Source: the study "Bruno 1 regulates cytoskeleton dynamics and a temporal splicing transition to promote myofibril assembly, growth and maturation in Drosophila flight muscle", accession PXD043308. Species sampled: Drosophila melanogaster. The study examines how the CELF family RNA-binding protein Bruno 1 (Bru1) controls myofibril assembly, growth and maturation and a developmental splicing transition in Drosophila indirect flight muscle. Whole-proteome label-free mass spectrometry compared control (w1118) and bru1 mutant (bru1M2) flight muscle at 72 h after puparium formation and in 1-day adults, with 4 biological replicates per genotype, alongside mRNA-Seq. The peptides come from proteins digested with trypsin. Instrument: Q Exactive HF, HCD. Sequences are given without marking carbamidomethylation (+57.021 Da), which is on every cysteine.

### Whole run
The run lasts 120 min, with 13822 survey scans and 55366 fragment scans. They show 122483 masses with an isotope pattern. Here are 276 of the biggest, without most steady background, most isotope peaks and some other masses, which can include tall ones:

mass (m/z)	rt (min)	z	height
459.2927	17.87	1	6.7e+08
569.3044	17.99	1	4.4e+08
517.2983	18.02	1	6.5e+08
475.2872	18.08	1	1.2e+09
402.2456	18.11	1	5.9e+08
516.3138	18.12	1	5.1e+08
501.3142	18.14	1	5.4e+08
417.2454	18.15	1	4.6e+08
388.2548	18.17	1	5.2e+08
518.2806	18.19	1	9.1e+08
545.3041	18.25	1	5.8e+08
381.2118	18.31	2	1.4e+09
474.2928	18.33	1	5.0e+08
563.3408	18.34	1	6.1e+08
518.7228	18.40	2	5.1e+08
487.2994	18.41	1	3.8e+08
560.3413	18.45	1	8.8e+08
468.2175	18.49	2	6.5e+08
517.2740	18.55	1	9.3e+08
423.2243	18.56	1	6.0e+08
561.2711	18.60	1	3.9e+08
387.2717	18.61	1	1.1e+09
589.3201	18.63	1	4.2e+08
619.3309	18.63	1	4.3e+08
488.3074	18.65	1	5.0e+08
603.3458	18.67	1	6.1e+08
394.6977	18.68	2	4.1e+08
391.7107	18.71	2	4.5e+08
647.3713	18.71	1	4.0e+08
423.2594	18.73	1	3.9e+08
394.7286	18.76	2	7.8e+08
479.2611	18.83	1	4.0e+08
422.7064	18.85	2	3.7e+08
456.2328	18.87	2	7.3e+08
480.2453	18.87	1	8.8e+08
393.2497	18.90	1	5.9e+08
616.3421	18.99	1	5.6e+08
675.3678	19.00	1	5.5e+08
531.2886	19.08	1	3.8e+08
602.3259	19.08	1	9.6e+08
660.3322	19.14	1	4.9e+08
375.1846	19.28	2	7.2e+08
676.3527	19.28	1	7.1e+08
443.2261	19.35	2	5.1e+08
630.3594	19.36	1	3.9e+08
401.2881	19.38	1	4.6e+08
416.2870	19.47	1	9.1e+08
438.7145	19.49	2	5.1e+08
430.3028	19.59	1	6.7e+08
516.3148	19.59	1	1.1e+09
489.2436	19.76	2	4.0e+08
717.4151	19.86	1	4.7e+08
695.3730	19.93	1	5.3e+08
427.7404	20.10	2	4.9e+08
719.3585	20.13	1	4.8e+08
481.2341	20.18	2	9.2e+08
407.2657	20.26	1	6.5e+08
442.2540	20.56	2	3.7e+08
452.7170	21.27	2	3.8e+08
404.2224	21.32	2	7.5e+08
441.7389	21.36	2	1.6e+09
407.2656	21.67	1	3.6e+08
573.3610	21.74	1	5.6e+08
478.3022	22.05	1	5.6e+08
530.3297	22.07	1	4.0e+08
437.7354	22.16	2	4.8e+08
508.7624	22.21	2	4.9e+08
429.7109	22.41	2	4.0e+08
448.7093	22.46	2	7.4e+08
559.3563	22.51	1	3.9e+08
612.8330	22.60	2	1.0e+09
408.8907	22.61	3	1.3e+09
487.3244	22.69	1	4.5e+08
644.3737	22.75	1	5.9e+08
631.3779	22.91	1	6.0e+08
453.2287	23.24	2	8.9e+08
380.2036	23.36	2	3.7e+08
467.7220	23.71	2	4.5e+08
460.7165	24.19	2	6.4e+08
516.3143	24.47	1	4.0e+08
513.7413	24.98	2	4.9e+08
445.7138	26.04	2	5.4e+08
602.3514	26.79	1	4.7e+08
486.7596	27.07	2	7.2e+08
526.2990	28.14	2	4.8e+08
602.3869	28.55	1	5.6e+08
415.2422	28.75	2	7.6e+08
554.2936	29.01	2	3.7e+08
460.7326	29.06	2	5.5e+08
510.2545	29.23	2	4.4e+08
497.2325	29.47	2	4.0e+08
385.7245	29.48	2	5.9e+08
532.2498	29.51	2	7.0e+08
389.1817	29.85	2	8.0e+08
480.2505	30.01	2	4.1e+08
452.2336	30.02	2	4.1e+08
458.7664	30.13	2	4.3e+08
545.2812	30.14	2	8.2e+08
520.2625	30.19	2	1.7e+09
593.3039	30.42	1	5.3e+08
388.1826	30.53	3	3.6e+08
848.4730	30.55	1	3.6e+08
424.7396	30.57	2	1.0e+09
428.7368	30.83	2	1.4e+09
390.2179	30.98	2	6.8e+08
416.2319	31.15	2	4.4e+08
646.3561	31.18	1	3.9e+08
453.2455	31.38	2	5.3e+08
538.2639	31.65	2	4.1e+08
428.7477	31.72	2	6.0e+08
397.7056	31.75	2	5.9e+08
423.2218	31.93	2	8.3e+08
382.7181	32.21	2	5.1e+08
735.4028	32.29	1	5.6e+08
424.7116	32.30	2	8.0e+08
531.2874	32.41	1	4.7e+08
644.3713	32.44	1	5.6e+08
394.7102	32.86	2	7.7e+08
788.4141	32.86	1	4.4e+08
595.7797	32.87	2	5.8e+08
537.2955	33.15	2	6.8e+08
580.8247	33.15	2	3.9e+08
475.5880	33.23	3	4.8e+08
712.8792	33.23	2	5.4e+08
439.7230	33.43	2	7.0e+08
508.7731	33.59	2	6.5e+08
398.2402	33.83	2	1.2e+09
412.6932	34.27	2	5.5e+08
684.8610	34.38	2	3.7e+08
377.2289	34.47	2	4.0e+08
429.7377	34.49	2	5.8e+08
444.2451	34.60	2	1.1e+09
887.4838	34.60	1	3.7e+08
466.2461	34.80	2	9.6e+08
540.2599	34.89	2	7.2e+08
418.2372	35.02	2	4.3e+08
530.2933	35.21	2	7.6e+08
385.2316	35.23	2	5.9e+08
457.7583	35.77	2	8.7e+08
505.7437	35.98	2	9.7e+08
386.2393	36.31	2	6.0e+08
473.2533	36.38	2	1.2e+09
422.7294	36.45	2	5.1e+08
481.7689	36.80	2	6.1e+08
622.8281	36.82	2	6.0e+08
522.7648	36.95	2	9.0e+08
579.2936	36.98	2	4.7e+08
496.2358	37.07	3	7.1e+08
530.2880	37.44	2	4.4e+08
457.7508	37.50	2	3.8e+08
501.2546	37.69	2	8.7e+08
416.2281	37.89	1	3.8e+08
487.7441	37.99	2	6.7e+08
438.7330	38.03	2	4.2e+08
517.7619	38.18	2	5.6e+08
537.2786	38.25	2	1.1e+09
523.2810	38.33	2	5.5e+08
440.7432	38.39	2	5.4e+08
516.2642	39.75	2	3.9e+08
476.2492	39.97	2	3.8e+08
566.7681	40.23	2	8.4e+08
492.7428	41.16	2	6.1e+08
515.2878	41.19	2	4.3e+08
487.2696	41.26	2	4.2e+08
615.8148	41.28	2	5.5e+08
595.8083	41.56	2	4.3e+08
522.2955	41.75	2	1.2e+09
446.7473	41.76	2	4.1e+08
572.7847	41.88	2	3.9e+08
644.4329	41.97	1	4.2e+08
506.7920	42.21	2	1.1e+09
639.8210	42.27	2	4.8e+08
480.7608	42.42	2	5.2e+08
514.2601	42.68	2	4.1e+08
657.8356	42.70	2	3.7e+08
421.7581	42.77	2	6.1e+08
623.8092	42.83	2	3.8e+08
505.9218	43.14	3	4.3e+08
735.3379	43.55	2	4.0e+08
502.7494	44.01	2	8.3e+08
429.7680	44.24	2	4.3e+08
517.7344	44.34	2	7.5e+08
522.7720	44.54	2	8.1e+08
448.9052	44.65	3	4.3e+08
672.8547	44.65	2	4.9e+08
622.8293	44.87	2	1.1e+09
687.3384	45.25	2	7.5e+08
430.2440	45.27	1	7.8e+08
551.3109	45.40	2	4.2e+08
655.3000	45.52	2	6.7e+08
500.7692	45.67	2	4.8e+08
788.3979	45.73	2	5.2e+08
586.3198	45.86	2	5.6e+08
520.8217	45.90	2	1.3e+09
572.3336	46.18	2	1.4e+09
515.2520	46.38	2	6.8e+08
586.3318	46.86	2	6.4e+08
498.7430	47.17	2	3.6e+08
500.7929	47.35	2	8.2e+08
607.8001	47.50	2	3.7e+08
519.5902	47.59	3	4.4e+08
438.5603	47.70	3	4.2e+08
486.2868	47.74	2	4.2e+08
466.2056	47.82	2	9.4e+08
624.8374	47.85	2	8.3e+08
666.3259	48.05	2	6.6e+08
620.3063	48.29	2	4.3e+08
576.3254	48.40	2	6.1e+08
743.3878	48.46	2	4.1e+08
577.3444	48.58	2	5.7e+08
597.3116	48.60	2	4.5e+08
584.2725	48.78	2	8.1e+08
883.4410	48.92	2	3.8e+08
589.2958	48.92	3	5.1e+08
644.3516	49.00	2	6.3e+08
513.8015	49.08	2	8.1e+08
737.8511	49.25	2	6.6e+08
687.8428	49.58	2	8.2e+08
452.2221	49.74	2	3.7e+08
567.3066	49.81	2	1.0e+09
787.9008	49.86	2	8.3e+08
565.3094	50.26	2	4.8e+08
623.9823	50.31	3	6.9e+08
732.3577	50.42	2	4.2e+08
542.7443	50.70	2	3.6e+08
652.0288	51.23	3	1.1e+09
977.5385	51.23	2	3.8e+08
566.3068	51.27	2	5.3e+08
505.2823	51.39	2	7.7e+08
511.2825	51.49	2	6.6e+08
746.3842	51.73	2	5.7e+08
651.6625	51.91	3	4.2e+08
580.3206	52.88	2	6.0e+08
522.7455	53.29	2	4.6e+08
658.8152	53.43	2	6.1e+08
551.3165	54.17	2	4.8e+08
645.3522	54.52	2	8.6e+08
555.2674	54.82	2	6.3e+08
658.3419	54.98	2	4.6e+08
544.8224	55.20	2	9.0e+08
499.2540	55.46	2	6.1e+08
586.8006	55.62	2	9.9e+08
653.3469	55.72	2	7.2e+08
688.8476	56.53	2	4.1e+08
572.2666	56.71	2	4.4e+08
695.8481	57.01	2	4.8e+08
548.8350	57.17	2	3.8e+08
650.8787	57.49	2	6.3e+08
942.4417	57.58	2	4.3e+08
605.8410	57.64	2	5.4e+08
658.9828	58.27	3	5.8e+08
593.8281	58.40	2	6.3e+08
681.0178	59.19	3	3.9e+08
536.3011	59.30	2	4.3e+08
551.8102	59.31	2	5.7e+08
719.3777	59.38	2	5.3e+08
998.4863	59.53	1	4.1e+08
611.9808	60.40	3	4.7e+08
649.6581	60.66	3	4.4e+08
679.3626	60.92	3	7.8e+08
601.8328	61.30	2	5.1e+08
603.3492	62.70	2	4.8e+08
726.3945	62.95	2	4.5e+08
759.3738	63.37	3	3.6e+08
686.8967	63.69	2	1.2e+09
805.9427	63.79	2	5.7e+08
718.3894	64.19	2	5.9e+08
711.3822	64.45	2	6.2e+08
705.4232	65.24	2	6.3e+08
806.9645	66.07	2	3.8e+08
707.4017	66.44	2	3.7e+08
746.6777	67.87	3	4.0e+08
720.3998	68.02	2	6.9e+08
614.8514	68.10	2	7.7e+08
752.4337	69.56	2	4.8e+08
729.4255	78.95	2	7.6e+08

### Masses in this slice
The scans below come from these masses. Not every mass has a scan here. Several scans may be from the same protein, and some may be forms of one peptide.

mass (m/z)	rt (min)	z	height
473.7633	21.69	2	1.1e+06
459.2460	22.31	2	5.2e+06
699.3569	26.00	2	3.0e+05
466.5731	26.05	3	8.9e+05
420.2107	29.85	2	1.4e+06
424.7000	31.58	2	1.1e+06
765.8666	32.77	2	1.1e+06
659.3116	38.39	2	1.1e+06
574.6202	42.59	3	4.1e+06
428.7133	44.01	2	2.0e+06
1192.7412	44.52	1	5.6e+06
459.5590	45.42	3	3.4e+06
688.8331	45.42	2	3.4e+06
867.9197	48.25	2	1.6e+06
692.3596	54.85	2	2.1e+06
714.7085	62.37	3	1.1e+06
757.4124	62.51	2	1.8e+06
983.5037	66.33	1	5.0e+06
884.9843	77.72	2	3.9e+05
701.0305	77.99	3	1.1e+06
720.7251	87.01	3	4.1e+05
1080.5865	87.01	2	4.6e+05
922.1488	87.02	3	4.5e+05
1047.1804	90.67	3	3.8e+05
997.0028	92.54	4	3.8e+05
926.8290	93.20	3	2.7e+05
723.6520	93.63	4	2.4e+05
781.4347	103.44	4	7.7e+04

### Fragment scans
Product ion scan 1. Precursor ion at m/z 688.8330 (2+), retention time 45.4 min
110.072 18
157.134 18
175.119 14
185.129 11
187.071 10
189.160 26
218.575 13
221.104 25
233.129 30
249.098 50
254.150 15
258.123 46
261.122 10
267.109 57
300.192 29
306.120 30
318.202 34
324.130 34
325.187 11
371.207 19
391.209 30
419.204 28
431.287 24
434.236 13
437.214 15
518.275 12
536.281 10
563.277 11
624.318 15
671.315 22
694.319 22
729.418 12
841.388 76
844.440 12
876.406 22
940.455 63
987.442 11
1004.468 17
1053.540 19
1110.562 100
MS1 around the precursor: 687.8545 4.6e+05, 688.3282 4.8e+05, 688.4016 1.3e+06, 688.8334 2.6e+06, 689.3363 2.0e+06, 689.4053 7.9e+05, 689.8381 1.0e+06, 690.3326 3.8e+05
Match: EHGLVFMETSAR - 0.99
From: Ras-related protein Rab-2 (Rab2, O18333)
Peak assignments: 110.072: Imm-H; 175.119: y1; 249.098: b2-H2O; 267.109: b2; 306.120: b3-H2O; 324.130: b3; 419.204: b4-H2O; 434.236: y4; 437.214: b4; 518.275: b5-H2O; 536.281: b5; 563.277: y5; 624.318: y11^2+; 694.319: y6; 841.388: y7; 940.455: y8; 1053.540: y9; 1110.562: y10

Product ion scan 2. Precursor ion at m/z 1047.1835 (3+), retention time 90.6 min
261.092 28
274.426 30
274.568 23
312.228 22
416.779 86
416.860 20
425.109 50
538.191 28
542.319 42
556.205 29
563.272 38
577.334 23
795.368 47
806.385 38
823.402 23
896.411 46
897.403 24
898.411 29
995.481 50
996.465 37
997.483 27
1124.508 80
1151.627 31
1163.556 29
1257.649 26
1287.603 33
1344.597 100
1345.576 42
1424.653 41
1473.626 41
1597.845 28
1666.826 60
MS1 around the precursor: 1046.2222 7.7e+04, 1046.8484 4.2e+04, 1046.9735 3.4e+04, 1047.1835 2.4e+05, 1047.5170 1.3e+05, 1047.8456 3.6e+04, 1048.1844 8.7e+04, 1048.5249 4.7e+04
Match: VIVTEVDPINALQAAMEGYEVTTMEEASK via the M+1 peak - 0.90
From: Adenosylhomocysteinase (Ahcy, Q27580)
Peak assignments: 261.092: internal ME; 312.228: b3; 542.319: b5; 563.272: y5; 795.368: y7; 896.411: y8; 995.481: y9; 1124.508: y10; 1151.627: b11; 1287.603: y11; 1344.597: y12; 1473.626: y13

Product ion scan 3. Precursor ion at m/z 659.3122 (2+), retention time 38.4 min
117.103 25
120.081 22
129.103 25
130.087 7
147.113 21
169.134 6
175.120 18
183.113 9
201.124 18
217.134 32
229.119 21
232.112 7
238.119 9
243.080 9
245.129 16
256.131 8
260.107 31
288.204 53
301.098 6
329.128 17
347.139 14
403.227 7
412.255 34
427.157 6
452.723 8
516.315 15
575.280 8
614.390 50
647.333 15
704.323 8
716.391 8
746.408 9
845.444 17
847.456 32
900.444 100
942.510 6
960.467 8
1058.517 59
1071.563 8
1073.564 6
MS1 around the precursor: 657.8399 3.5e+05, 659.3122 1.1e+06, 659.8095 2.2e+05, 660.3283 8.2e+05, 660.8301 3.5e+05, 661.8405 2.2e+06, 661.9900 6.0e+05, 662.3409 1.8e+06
Match: VCSAPVEGDDIR - 0.99
From: Nocturnin (cu, A8JQX3)
Peak assignments: 175.120: y1; 201.124: internal VE-CO; 229.119: internal VE; 232.112: a2; 238.119: internal SAP-H2O; 256.131: internal SAP; 260.107: b2; 288.204: y2; 329.128: b3-H2O; 347.139: b3; 403.227: y3; 575.280: y5; 704.323: y6; 900.444: y8; 1058.517: y10

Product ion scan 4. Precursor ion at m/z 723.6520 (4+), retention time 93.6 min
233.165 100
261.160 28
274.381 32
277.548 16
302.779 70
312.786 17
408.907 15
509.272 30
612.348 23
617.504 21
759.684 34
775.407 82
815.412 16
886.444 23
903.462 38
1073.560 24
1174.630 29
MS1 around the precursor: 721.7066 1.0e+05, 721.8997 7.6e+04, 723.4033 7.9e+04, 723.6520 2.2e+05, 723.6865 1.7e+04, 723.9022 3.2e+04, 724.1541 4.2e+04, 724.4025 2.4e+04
Match: IFEGTNDILRLFIALTGIQYAGSHLK via the M+1 peak - 0.55 / other - 0.45
From: Very long-chain specific acyl-CoA dehydrogenase, mitochondrial (CG7461-RB, C9QPI7), if the peptide is right
Peak assignments: 233.165: a2; 261.160: b2; 612.348: y6; 775.407: y7; 886.444: y8-NH3; 903.462: y8; 1073.560: y10; 1174.630: y11

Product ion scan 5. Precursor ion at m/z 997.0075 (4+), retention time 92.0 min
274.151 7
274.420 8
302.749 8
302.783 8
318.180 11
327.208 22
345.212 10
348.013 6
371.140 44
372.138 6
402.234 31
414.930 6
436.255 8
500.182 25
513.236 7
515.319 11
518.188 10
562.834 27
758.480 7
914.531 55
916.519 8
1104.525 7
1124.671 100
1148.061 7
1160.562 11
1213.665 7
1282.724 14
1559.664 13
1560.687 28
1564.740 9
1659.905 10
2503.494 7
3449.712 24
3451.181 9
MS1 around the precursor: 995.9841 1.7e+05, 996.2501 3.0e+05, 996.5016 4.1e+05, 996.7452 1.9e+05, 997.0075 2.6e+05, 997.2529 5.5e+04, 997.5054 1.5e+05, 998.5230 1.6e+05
Match: no reliable match

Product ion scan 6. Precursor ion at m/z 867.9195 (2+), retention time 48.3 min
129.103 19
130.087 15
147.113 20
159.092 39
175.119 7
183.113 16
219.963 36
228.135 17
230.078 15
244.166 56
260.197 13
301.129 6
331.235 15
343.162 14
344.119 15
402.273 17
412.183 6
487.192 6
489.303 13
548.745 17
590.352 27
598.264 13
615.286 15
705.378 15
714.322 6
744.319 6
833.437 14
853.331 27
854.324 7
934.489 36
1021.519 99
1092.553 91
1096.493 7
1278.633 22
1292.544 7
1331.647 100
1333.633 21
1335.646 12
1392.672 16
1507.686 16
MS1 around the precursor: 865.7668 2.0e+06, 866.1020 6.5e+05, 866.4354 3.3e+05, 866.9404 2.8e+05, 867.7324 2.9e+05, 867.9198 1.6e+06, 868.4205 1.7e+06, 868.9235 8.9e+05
Match: LNDGGWASTQDTSAALK - 0.99
From: LD23292p (Mcr, Q9VLT3)
Peak assignments: 129.103: y1-H2O; 130.087: y1-NH3; 147.113: y1; 159.092: Imm-W; 228.135: b2; 230.078: internal ND; 260.197: y2; 301.129: internal GGW; 331.235: y3; 343.162: b3; 344.119: internal NDGG; 402.273: y4; 489.303: y5; 590.352: y6; 705.378: y7; 714.322: b7; 833.437: y8; 934.489: y9; 1021.519: y10; 1092.553: y11; 1278.633: y12; 1335.646: y13; 1392.672: y14

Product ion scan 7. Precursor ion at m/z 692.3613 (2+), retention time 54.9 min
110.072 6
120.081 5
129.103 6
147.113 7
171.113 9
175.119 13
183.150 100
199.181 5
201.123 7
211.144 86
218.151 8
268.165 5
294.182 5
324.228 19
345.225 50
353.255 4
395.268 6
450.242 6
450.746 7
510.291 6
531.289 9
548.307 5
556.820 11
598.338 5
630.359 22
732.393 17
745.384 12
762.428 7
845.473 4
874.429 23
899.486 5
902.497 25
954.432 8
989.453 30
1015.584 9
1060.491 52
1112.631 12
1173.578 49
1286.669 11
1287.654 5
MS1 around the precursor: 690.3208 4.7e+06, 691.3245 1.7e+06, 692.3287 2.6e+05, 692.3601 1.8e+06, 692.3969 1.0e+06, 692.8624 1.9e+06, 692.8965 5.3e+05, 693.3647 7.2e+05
Match: PLLADEDVADGLR - 0.99
From: Nocturnin (cu, A8JQX3)
Peak assignments: 171.113: internal VA; 175.119: y1; 183.150: a2; 211.144: b2; 324.228: b3; 345.225: y3; 395.268: b4; 510.291: b5; 531.289: y5; 630.359: y6; 745.384: y7; 874.429: y8; 989.453: y9; 1060.491: y10; 1173.578: y11; 1286.669: y12

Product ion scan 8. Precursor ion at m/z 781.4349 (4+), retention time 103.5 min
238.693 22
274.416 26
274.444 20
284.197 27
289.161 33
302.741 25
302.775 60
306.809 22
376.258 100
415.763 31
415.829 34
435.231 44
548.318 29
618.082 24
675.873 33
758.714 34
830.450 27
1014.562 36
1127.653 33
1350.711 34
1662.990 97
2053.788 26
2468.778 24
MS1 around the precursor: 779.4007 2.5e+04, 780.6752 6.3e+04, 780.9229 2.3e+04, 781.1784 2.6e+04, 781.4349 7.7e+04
Match: unidentified

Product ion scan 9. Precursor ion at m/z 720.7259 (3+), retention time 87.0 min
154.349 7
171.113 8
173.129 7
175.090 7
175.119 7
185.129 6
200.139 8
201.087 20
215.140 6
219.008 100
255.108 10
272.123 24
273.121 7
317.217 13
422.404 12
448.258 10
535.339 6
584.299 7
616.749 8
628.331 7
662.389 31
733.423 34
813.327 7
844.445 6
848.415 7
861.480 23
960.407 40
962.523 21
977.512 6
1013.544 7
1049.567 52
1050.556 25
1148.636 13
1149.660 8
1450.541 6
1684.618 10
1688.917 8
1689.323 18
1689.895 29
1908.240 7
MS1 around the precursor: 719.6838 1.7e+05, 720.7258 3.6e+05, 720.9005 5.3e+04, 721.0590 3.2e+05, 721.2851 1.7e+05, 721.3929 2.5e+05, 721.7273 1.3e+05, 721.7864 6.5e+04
Match: GTNLELLAEAVSTQATLMGLK - 0.99
From: FI21480p1 (mIF2, Q9VAV2)
Peak assignments: 255.108: b3-H2O; 272.123: internal AEA; 273.121: b3; 317.217: y3; 448.258: y4; 628.331: b6; 662.389: y6; 733.423: y7; 844.445: y8-NH3; 861.480: y8; 962.523: y9; 1049.567: y10; 1148.636: y11

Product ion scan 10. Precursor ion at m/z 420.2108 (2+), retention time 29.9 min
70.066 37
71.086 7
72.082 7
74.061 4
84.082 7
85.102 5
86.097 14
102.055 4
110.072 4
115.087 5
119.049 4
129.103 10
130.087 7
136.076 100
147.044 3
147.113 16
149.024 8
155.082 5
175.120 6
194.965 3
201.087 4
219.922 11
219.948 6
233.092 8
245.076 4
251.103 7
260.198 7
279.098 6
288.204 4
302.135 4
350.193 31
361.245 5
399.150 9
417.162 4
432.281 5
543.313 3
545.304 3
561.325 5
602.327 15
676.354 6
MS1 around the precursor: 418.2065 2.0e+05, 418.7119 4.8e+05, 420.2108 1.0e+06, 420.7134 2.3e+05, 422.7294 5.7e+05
Match: YDEATIK - 0.99
From: Uncharacterized protein, isoform A (Dmel\CG7646, Q9VW66)
Peak assignments: 74.061: Imm-T; 84.082: Imm-K-NH3; 86.097: Imm-L/I; 102.055: Imm-E; 129.103: y1-H2O; 130.087: y1-NH3; 136.076: Imm-Y; 147.113: y1; 201.087: internal EA; 245.076: internal DE; 251.103: a2; 260.198: y2; 279.098: b2; 302.135: internal EAT; 361.245: y3; 417.162: internal DEAT; 432.281: y4; 543.313: y5-H2O; 561.325: y5; 676.354: y6

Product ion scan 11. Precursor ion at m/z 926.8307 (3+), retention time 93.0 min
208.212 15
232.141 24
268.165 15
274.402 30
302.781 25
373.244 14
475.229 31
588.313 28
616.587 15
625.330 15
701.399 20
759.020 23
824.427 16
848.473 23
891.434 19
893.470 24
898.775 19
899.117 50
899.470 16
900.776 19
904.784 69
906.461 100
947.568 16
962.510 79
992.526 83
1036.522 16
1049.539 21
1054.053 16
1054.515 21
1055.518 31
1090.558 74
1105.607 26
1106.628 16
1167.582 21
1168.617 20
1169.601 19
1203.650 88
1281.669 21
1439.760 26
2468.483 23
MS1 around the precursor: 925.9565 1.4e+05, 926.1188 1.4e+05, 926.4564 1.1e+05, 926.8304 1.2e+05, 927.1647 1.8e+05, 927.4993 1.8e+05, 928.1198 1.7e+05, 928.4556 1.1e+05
Match: LPPVEVEEVLGEANVLQNFLINEGR - 0.90
From: FI21480p1 (mIF2, Q9VAV2)
Peak assignments: 232.141: y2; 475.229: y4; 588.313: y5; 701.399: y6; 848.473: y7; 893.470: b8; 962.510: y8; 992.526: b9; 1090.558: y9; 1105.607: b10; 1203.650: y10

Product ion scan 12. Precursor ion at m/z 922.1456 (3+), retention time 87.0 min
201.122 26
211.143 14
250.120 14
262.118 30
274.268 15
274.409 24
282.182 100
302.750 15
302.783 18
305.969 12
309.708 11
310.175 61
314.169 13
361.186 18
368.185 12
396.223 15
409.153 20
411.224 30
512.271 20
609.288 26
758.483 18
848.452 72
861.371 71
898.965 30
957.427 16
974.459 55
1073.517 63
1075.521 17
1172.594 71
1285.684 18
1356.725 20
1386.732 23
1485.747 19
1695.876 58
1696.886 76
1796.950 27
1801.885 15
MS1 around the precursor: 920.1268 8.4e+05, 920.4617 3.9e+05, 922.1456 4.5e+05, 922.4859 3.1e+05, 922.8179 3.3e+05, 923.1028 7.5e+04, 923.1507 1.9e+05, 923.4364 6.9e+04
Match: VTVFNYMITPIEAIVVLHDSPDYK - 0.99
From: LD23292p (Mcr, Q9VLT3)
Peak assignments: 201.122: b2; 211.143: internal PI; 262.118: internal FN; 282.182: b3-H2O; 310.175: y2; 314.169: internal IEA; 361.186: internal VFN; 409.153: internal NYM; 411.224: internal PIEA; 609.288: y5; 848.452: y15^2+; 861.371: y7; 898.965: y16^2+; 957.427: y8-NH3; 974.459: y8; 1073.517: y9; 1172.594: y10; 1285.684: y11; 1356.725: y12; 1485.747: y13; 1695.876: y15; 1696.886: y15 isotope; 1796.950: y16

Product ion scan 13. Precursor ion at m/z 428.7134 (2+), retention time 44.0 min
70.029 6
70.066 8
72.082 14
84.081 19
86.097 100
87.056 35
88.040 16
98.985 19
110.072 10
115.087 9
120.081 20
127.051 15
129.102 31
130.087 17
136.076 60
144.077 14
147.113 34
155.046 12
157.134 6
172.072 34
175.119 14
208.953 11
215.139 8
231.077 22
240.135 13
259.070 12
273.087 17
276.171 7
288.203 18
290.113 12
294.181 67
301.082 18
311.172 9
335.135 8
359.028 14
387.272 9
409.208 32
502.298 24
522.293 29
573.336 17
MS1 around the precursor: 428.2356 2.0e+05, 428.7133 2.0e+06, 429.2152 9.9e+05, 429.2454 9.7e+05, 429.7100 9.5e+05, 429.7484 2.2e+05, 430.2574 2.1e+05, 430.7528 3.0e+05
Match: NGYIDFK - 0.99
From: Uncharacterized protein, isoform A (Dmel\CG7646, Q9VW66)
Peak assignments: 84.081: Imm-K-NH3; 86.097: Imm-L/I; 87.056: a1; 88.040: Imm-D; 120.081: Imm-F; 129.102: y1-H2O; 130.087: y1-NH3; 136.076: Imm-Y; 144.077: a2; 147.113: y1; 155.046: b2-NH3; 172.072: b2; 276.171: y2-H2O; 294.181: y2; 335.135: b3; 409.208: y3; 522.293: y4

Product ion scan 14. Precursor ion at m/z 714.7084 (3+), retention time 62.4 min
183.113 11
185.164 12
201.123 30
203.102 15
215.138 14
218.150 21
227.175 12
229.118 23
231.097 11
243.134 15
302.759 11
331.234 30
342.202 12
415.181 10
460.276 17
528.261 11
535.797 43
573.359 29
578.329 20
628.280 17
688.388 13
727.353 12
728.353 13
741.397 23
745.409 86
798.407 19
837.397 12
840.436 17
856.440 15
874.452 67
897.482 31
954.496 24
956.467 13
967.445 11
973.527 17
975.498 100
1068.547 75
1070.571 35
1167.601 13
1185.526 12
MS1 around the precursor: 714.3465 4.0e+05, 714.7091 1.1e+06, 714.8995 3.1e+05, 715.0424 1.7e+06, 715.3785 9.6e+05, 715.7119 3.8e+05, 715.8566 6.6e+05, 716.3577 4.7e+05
Match: LDIVHYGVGNVTEGDLELAK - 0.99
From: FI21480p1 (mIF2, Q9VAV2)
Peak assignments: 201.123: a2; 203.102: internal TE-CO; 215.138: internal LE-CO; 218.150: y2; 229.118: b2; 231.097: internal TE; 243.134: internal LE; 331.234: y3; 342.202: b3; 415.181: internal EGDL; 460.276: y4; 573.359: y5; 578.329: b5; 688.388: y6; 741.397: b6; 745.409: y7; 798.407: b7; 856.440: y8-H2O; 874.452: y8; 897.482: b8; 954.496: b9; 975.498: y9; 1068.547: b10

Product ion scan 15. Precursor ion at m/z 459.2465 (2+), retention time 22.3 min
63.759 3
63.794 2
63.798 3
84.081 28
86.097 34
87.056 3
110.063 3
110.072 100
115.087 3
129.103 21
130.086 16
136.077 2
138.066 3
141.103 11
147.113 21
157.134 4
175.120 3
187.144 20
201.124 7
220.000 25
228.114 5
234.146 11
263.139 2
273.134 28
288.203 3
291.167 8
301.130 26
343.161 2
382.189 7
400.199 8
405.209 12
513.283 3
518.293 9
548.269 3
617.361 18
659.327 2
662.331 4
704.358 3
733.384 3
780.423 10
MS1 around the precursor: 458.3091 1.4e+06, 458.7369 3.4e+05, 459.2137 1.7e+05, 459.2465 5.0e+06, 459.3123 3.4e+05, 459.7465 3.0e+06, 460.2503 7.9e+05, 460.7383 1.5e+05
Match: HYVLNGSK - 0.50 / HYVINGSK - 0.50
Leucine and isoleucine cannot be told apart here.
From: Very long-chain specific acyl-CoA dehydrogenase, mitochondrial (CG7461-RB, C9QPI7)
Peak assignments (best match): 84.081: Imm-K-NH3; 86.097: Imm-L/I; 87.056: Imm-N; 110.072: Imm-H; 129.103: y1-H2O; 130.086: y1-NH3; 136.077: Imm-Y; 147.113: y1; 234.146: y2; 263.139: internal YV; 273.134: a2; 291.167: y3; 301.130: b2; 382.189: b3-H2O; 400.199: b3; 405.209: y4; 513.283: b4; 518.293: y5; 617.361: y6; 780.423: y7

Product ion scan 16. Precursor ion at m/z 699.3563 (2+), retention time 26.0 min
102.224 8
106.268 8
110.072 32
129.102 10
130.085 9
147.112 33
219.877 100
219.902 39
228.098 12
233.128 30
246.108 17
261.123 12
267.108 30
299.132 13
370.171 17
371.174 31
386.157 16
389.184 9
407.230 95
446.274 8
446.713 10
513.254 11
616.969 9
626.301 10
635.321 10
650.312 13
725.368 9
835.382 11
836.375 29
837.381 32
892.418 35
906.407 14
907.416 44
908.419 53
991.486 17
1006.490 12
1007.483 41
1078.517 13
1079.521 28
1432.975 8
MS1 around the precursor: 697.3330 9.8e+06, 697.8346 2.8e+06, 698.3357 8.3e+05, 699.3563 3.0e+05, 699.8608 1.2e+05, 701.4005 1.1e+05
Match: HEHHTIHVPYK - 0.90
From: MIP13653p (Dmel\CG14752, A1Z7G2)
Peak assignments: 110.072: Imm-H; 129.102: y1-H2O; 130.085: y1-NH3; 147.112: y1; 267.108: b2; 386.157: b3-H2O; 407.230: y3; 446.713: b7^2+; 626.301: b10^2+; 892.418: b7; 991.486: b8

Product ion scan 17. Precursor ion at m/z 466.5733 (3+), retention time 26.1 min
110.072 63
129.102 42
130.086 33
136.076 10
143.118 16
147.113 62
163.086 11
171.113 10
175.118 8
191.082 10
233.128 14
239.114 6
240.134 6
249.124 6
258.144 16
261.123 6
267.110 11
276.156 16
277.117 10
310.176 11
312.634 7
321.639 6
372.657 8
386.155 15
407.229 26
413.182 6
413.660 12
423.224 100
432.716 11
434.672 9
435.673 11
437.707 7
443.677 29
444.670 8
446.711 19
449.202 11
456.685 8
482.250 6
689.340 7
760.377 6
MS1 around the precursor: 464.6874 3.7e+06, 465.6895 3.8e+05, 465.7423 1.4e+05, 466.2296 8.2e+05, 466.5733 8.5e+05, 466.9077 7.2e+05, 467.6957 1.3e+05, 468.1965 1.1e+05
Same neutral mass as scan 16, at another charge and at about the same time. Shared peaks include that scan's b2, b7^2+, y1 and y3.
Match: HEHHTIHVPYK - 0.99
From: MIP13653p (Dmel\CG14752, A1Z7G2)
Peak assignments: 110.072: Imm-H; 129.102: y1-H2O; 130.086: y1-NH3; 136.076: Imm-Y; 147.113: y1; 233.128: internal PY-CO; 239.114: a2; 261.123: internal PY; 267.110: b2; 310.176: y2; 312.634: b5-H2O^2+; 321.639: b5^2+; 386.155: b3-H2O; 407.229: y3; 437.707: b7-H2O^2+; 446.711: b7^2+

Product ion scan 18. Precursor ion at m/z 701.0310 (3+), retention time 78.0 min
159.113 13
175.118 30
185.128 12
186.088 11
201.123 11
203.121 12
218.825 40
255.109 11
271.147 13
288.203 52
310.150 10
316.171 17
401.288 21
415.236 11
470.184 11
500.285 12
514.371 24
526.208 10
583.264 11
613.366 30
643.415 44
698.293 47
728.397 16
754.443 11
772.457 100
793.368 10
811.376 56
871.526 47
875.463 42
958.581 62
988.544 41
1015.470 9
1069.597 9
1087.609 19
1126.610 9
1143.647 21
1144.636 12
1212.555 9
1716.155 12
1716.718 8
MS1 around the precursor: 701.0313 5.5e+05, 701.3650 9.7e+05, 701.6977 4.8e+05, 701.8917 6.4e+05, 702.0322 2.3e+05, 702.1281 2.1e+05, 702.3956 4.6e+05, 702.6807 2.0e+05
Match: TAHCIDLFGQSVEELLLR - 0.99
From: Very long-chain specific acyl-CoA dehydrogenase, mitochondrial (CG7461-RB, C9QPI7)
Peak assignments: 175.118: y1; 186.088: internal GQ; 288.203: y2; 310.150: b3; 401.288: y3; 470.184: b4; 514.371: y4; 526.208: internal HCID; 583.264: b5; 643.415: y5; 698.293: b6; 754.443: y6-H2O; 772.457: y6; 793.368: b7-H2O; 811.376: b7; 871.526: y7; 1015.470: b9; 1069.597: y9-NH3; 1126.610: y10-NH3; 1143.647: y10; 1212.555: b11-H2O
Likely interfering peptide: LAMVLFDIPDIR [z=2] - 185.128: b2; 316.171: b3; 415.236: b4; 500.285: y4; 613.366: y5; 728.397: y6; 875.463: y7; 988.544: y8; 1087.609: y9

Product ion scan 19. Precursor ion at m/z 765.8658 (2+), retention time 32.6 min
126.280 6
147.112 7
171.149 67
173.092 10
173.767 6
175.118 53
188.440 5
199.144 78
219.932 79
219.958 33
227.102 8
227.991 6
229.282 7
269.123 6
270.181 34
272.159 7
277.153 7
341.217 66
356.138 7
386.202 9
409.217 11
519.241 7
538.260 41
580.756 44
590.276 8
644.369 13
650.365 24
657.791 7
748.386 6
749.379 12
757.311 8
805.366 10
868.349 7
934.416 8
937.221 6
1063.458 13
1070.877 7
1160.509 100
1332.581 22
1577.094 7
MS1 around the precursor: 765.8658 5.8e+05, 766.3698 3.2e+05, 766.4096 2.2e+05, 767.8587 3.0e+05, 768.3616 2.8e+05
Match: VVATPEETNADEQK - 0.99
From: FI21480p1 (mIF2, Q9VAV2)
Peak assignments: 147.112: y1; 171.149: a2; 173.092: internal AT; 199.144: b2; 227.102: internal PE; 270.181: b3; 272.159: internal VAT; 386.202: y3-H2O; 519.241: y4; 580.756: y10^2+; 590.276: y5; 657.791: y12-H2O^2+; 805.366: y7; 934.416: y8; 1063.458: y9; 1160.509: y10; 1332.581: y12

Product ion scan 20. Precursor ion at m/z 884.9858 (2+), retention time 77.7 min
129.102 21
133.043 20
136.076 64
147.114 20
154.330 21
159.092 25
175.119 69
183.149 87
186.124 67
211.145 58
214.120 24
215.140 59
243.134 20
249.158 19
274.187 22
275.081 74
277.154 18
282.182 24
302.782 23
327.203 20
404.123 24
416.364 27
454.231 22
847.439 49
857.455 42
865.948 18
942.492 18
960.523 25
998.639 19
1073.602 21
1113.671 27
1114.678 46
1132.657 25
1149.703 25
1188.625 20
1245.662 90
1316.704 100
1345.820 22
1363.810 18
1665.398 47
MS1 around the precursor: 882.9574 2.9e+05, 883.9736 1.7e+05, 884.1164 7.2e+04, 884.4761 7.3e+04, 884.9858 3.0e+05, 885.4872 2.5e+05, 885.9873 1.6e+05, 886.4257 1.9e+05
Match: ELPLAGDLILEVETEK - 0.99
From: FI21480p1 (mIF2, Q9VAV2)
Peak assignments: 129.102: y1-H2O; 147.114: y1; 215.140: a2; 243.134: b2; 282.182: internal PLA; 454.231: internal PLAGD; 847.439: y7; 960.523: y8; 1073.602: y9; 1188.625: y10; 1245.662: y11; 1316.704: y12

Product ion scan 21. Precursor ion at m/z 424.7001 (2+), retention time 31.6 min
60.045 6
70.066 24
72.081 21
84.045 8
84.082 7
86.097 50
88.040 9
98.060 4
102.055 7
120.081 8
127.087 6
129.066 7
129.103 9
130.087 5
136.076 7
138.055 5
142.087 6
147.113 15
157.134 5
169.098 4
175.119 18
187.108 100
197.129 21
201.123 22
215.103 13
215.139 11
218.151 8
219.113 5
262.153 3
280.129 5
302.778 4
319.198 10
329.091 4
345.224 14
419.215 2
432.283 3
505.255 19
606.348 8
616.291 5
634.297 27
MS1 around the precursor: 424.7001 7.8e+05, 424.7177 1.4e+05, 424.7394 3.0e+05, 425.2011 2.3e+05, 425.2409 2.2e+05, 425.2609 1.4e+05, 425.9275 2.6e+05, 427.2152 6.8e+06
Match: DVECGLR - 0.95
From: FI21480p1 (mIF2, Q9VAV2)
Peak assignments: 72.081: Imm-V; 84.045: Imm-E-H2O; 86.097: Imm-L/I; 88.040: a1; 102.055: Imm-E; 175.119: y1; 187.108: a2; 215.103: b2; 345.224: y3; 505.255: y4; 616.291: y5-H2O; 634.297: y5

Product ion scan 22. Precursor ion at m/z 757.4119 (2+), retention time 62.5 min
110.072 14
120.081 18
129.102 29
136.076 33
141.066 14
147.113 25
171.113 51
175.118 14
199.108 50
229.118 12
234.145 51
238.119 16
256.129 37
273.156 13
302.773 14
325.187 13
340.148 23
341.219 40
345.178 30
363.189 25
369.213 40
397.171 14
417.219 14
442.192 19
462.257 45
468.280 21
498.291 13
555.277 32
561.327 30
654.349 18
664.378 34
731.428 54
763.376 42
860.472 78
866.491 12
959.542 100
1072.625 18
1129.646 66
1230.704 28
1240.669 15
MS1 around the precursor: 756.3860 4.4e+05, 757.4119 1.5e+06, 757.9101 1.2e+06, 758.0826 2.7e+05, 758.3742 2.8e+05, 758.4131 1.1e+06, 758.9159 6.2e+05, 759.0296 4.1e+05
Match: ADPTGLVEGIVVESK - 0.99
From: FI21480p1 (mIF2, Q9VAV2)
Peak assignments: 129.102: y1-H2O; 147.113: y1; 171.113: internal GL; 199.108: internal PT; 229.118: internal VE; 234.145: y2; 256.129: a3; 345.178: y3-H2O; 363.189: y3; 369.213: internal PTGL; 442.192: b5; 462.257: y4; 468.280: internal PTGLV; 555.277: b6; 561.327: y5; 654.349: b7; 664.378: y13^2+; 731.428: y7; 860.472: y8; 959.542: y9; 1072.625: y10; 1129.646: y11; 1230.704: y12

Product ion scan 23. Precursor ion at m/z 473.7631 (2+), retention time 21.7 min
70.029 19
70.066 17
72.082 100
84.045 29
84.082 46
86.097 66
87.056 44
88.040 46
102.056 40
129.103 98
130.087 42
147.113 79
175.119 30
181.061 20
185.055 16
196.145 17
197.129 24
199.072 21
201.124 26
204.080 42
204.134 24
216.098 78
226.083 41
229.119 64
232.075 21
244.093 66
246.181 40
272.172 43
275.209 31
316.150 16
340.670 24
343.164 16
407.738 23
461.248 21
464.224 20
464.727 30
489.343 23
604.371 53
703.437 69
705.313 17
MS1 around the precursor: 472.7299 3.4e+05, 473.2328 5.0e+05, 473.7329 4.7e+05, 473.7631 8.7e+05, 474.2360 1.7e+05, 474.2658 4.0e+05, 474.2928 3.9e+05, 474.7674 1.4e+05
Match: NEVDTIKK - 0.99
From: FI21480p1 (mIF2, Q9VAV2)
Peak assignments: 72.082: Imm-V; 84.045: Imm-E-H2O; 84.082: Imm-K-NH3; 86.097: Imm-L/I; 87.056: a1; 88.040: Imm-D; 102.056: Imm-E; 129.103: y1-H2O; 130.087: y1-NH3; 147.113: y1; 201.124: internal EV-CO; 216.098: a2; 226.083: b2-H2O; 229.119: internal EV; 244.093: b2; 275.209: y2; 316.150: internal VDT; 343.164: b3; 407.738: y7-H2O^2+; 489.343: y4; 604.371: y5; 703.437: y6

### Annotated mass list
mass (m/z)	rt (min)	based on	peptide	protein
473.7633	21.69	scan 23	NEVDTIKK	mIF2
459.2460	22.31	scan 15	HYVLNGSK (I or L uncertain)	Very long-chain specific acyl-CoA dehydrogenase, mitochondrial (C9QPI7)
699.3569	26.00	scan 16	HEHHTIHVPYK	MIP13653p (A1Z7G2)
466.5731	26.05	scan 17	HEHHTIHVPYK	MIP13653p (A1Z7G2)
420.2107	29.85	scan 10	YDEATIK	Uncharacterized protein, isoform A (Q9VW66)
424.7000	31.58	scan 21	DVECGLR	mIF2
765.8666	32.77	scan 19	VVATPEETNADEQK	mIF2
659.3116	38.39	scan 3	VCSAPVEGDDIR	cu
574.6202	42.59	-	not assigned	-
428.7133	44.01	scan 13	NGYIDFK	Uncharacterized protein, isoform A (Q9VW66)
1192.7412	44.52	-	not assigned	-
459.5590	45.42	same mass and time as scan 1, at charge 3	EHGLVFMETSAR	Rab2
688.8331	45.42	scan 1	EHGLVFMETSAR	Rab2
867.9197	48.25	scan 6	LNDGGWASTQDTSAALK	Mcr
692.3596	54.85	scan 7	PLLADEDVADGLR	cu
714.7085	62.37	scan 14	LDIVHYGVGNVTEGDLELAK	mIF2
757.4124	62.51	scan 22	ADPTGLVEGIVVESK	mIF2
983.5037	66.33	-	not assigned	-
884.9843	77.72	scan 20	ELPLAGDLILEVETEK	mIF2
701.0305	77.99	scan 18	TAHCIDLFGQSVEELLLR	Very long-chain specific acyl-CoA dehydrogenase, mitochondrial (C9QPI7)
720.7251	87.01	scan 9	GTNLELLAEAVSTQATLMGLK	mIF2
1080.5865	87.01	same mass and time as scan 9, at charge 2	GTNLELLAEAVSTQATLMGLK	mIF2
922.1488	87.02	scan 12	VTVFNYMITPIEAIVVLHDSPDYK	Mcr
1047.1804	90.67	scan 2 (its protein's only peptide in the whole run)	VIVTEVDPINALQAAMEGYEVTTMEEASK via the M+1 peak	Ahcy (rests on one peptide)
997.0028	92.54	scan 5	not assigned	-
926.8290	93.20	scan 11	LPPVEVEEVLGEANVLQNFLINEGR	mIF2
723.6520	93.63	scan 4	IFEGTNDILRLFIALTGIQYAGSHLK via the M+1 peak (uncertain)	Very long-chain specific acyl-CoA dehydrogenase, mitochondrial (C9QPI7), if the peptide is right
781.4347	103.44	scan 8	not assigned	-

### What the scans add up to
- Scans 3 and 7: 2 peptides of Nocturnin (cu, A8JQX3). These scans cover residues 279-291 and 301-312 of its 642 residues.
- Scans 6 and 12: 2 peptides of LD23292p (Mcr, Q9VLT3). These scans cover residues 1014-1037 and 1469-1485 of its 1760 residues.
- Scans 9, 11, 14, 19, 20, 21, 22 and 23: 8 peptides of FI21480p1 (mIF2, Q9VAV2). These scans cover residues 130-143, 310-345, 405-420, 519-538, 583-607 and 650-664 of its 696 residues.
- Scans 10 and 13: 2 peptides of Uncharacterized protein, isoform A (Dmel\CG7646, Q9VW66). These scans cover residues 24-30 and 79-85 of its 186 residues.
- Scans 15 and 18: 2 peptides of Very long-chain specific acyl-CoA dehydrogenase, mitochondrial (CG7461-RB, C9QPI7). These scans cover residues 230-237 and 525-542 of its 644 residues. Scan 4 may belong here too.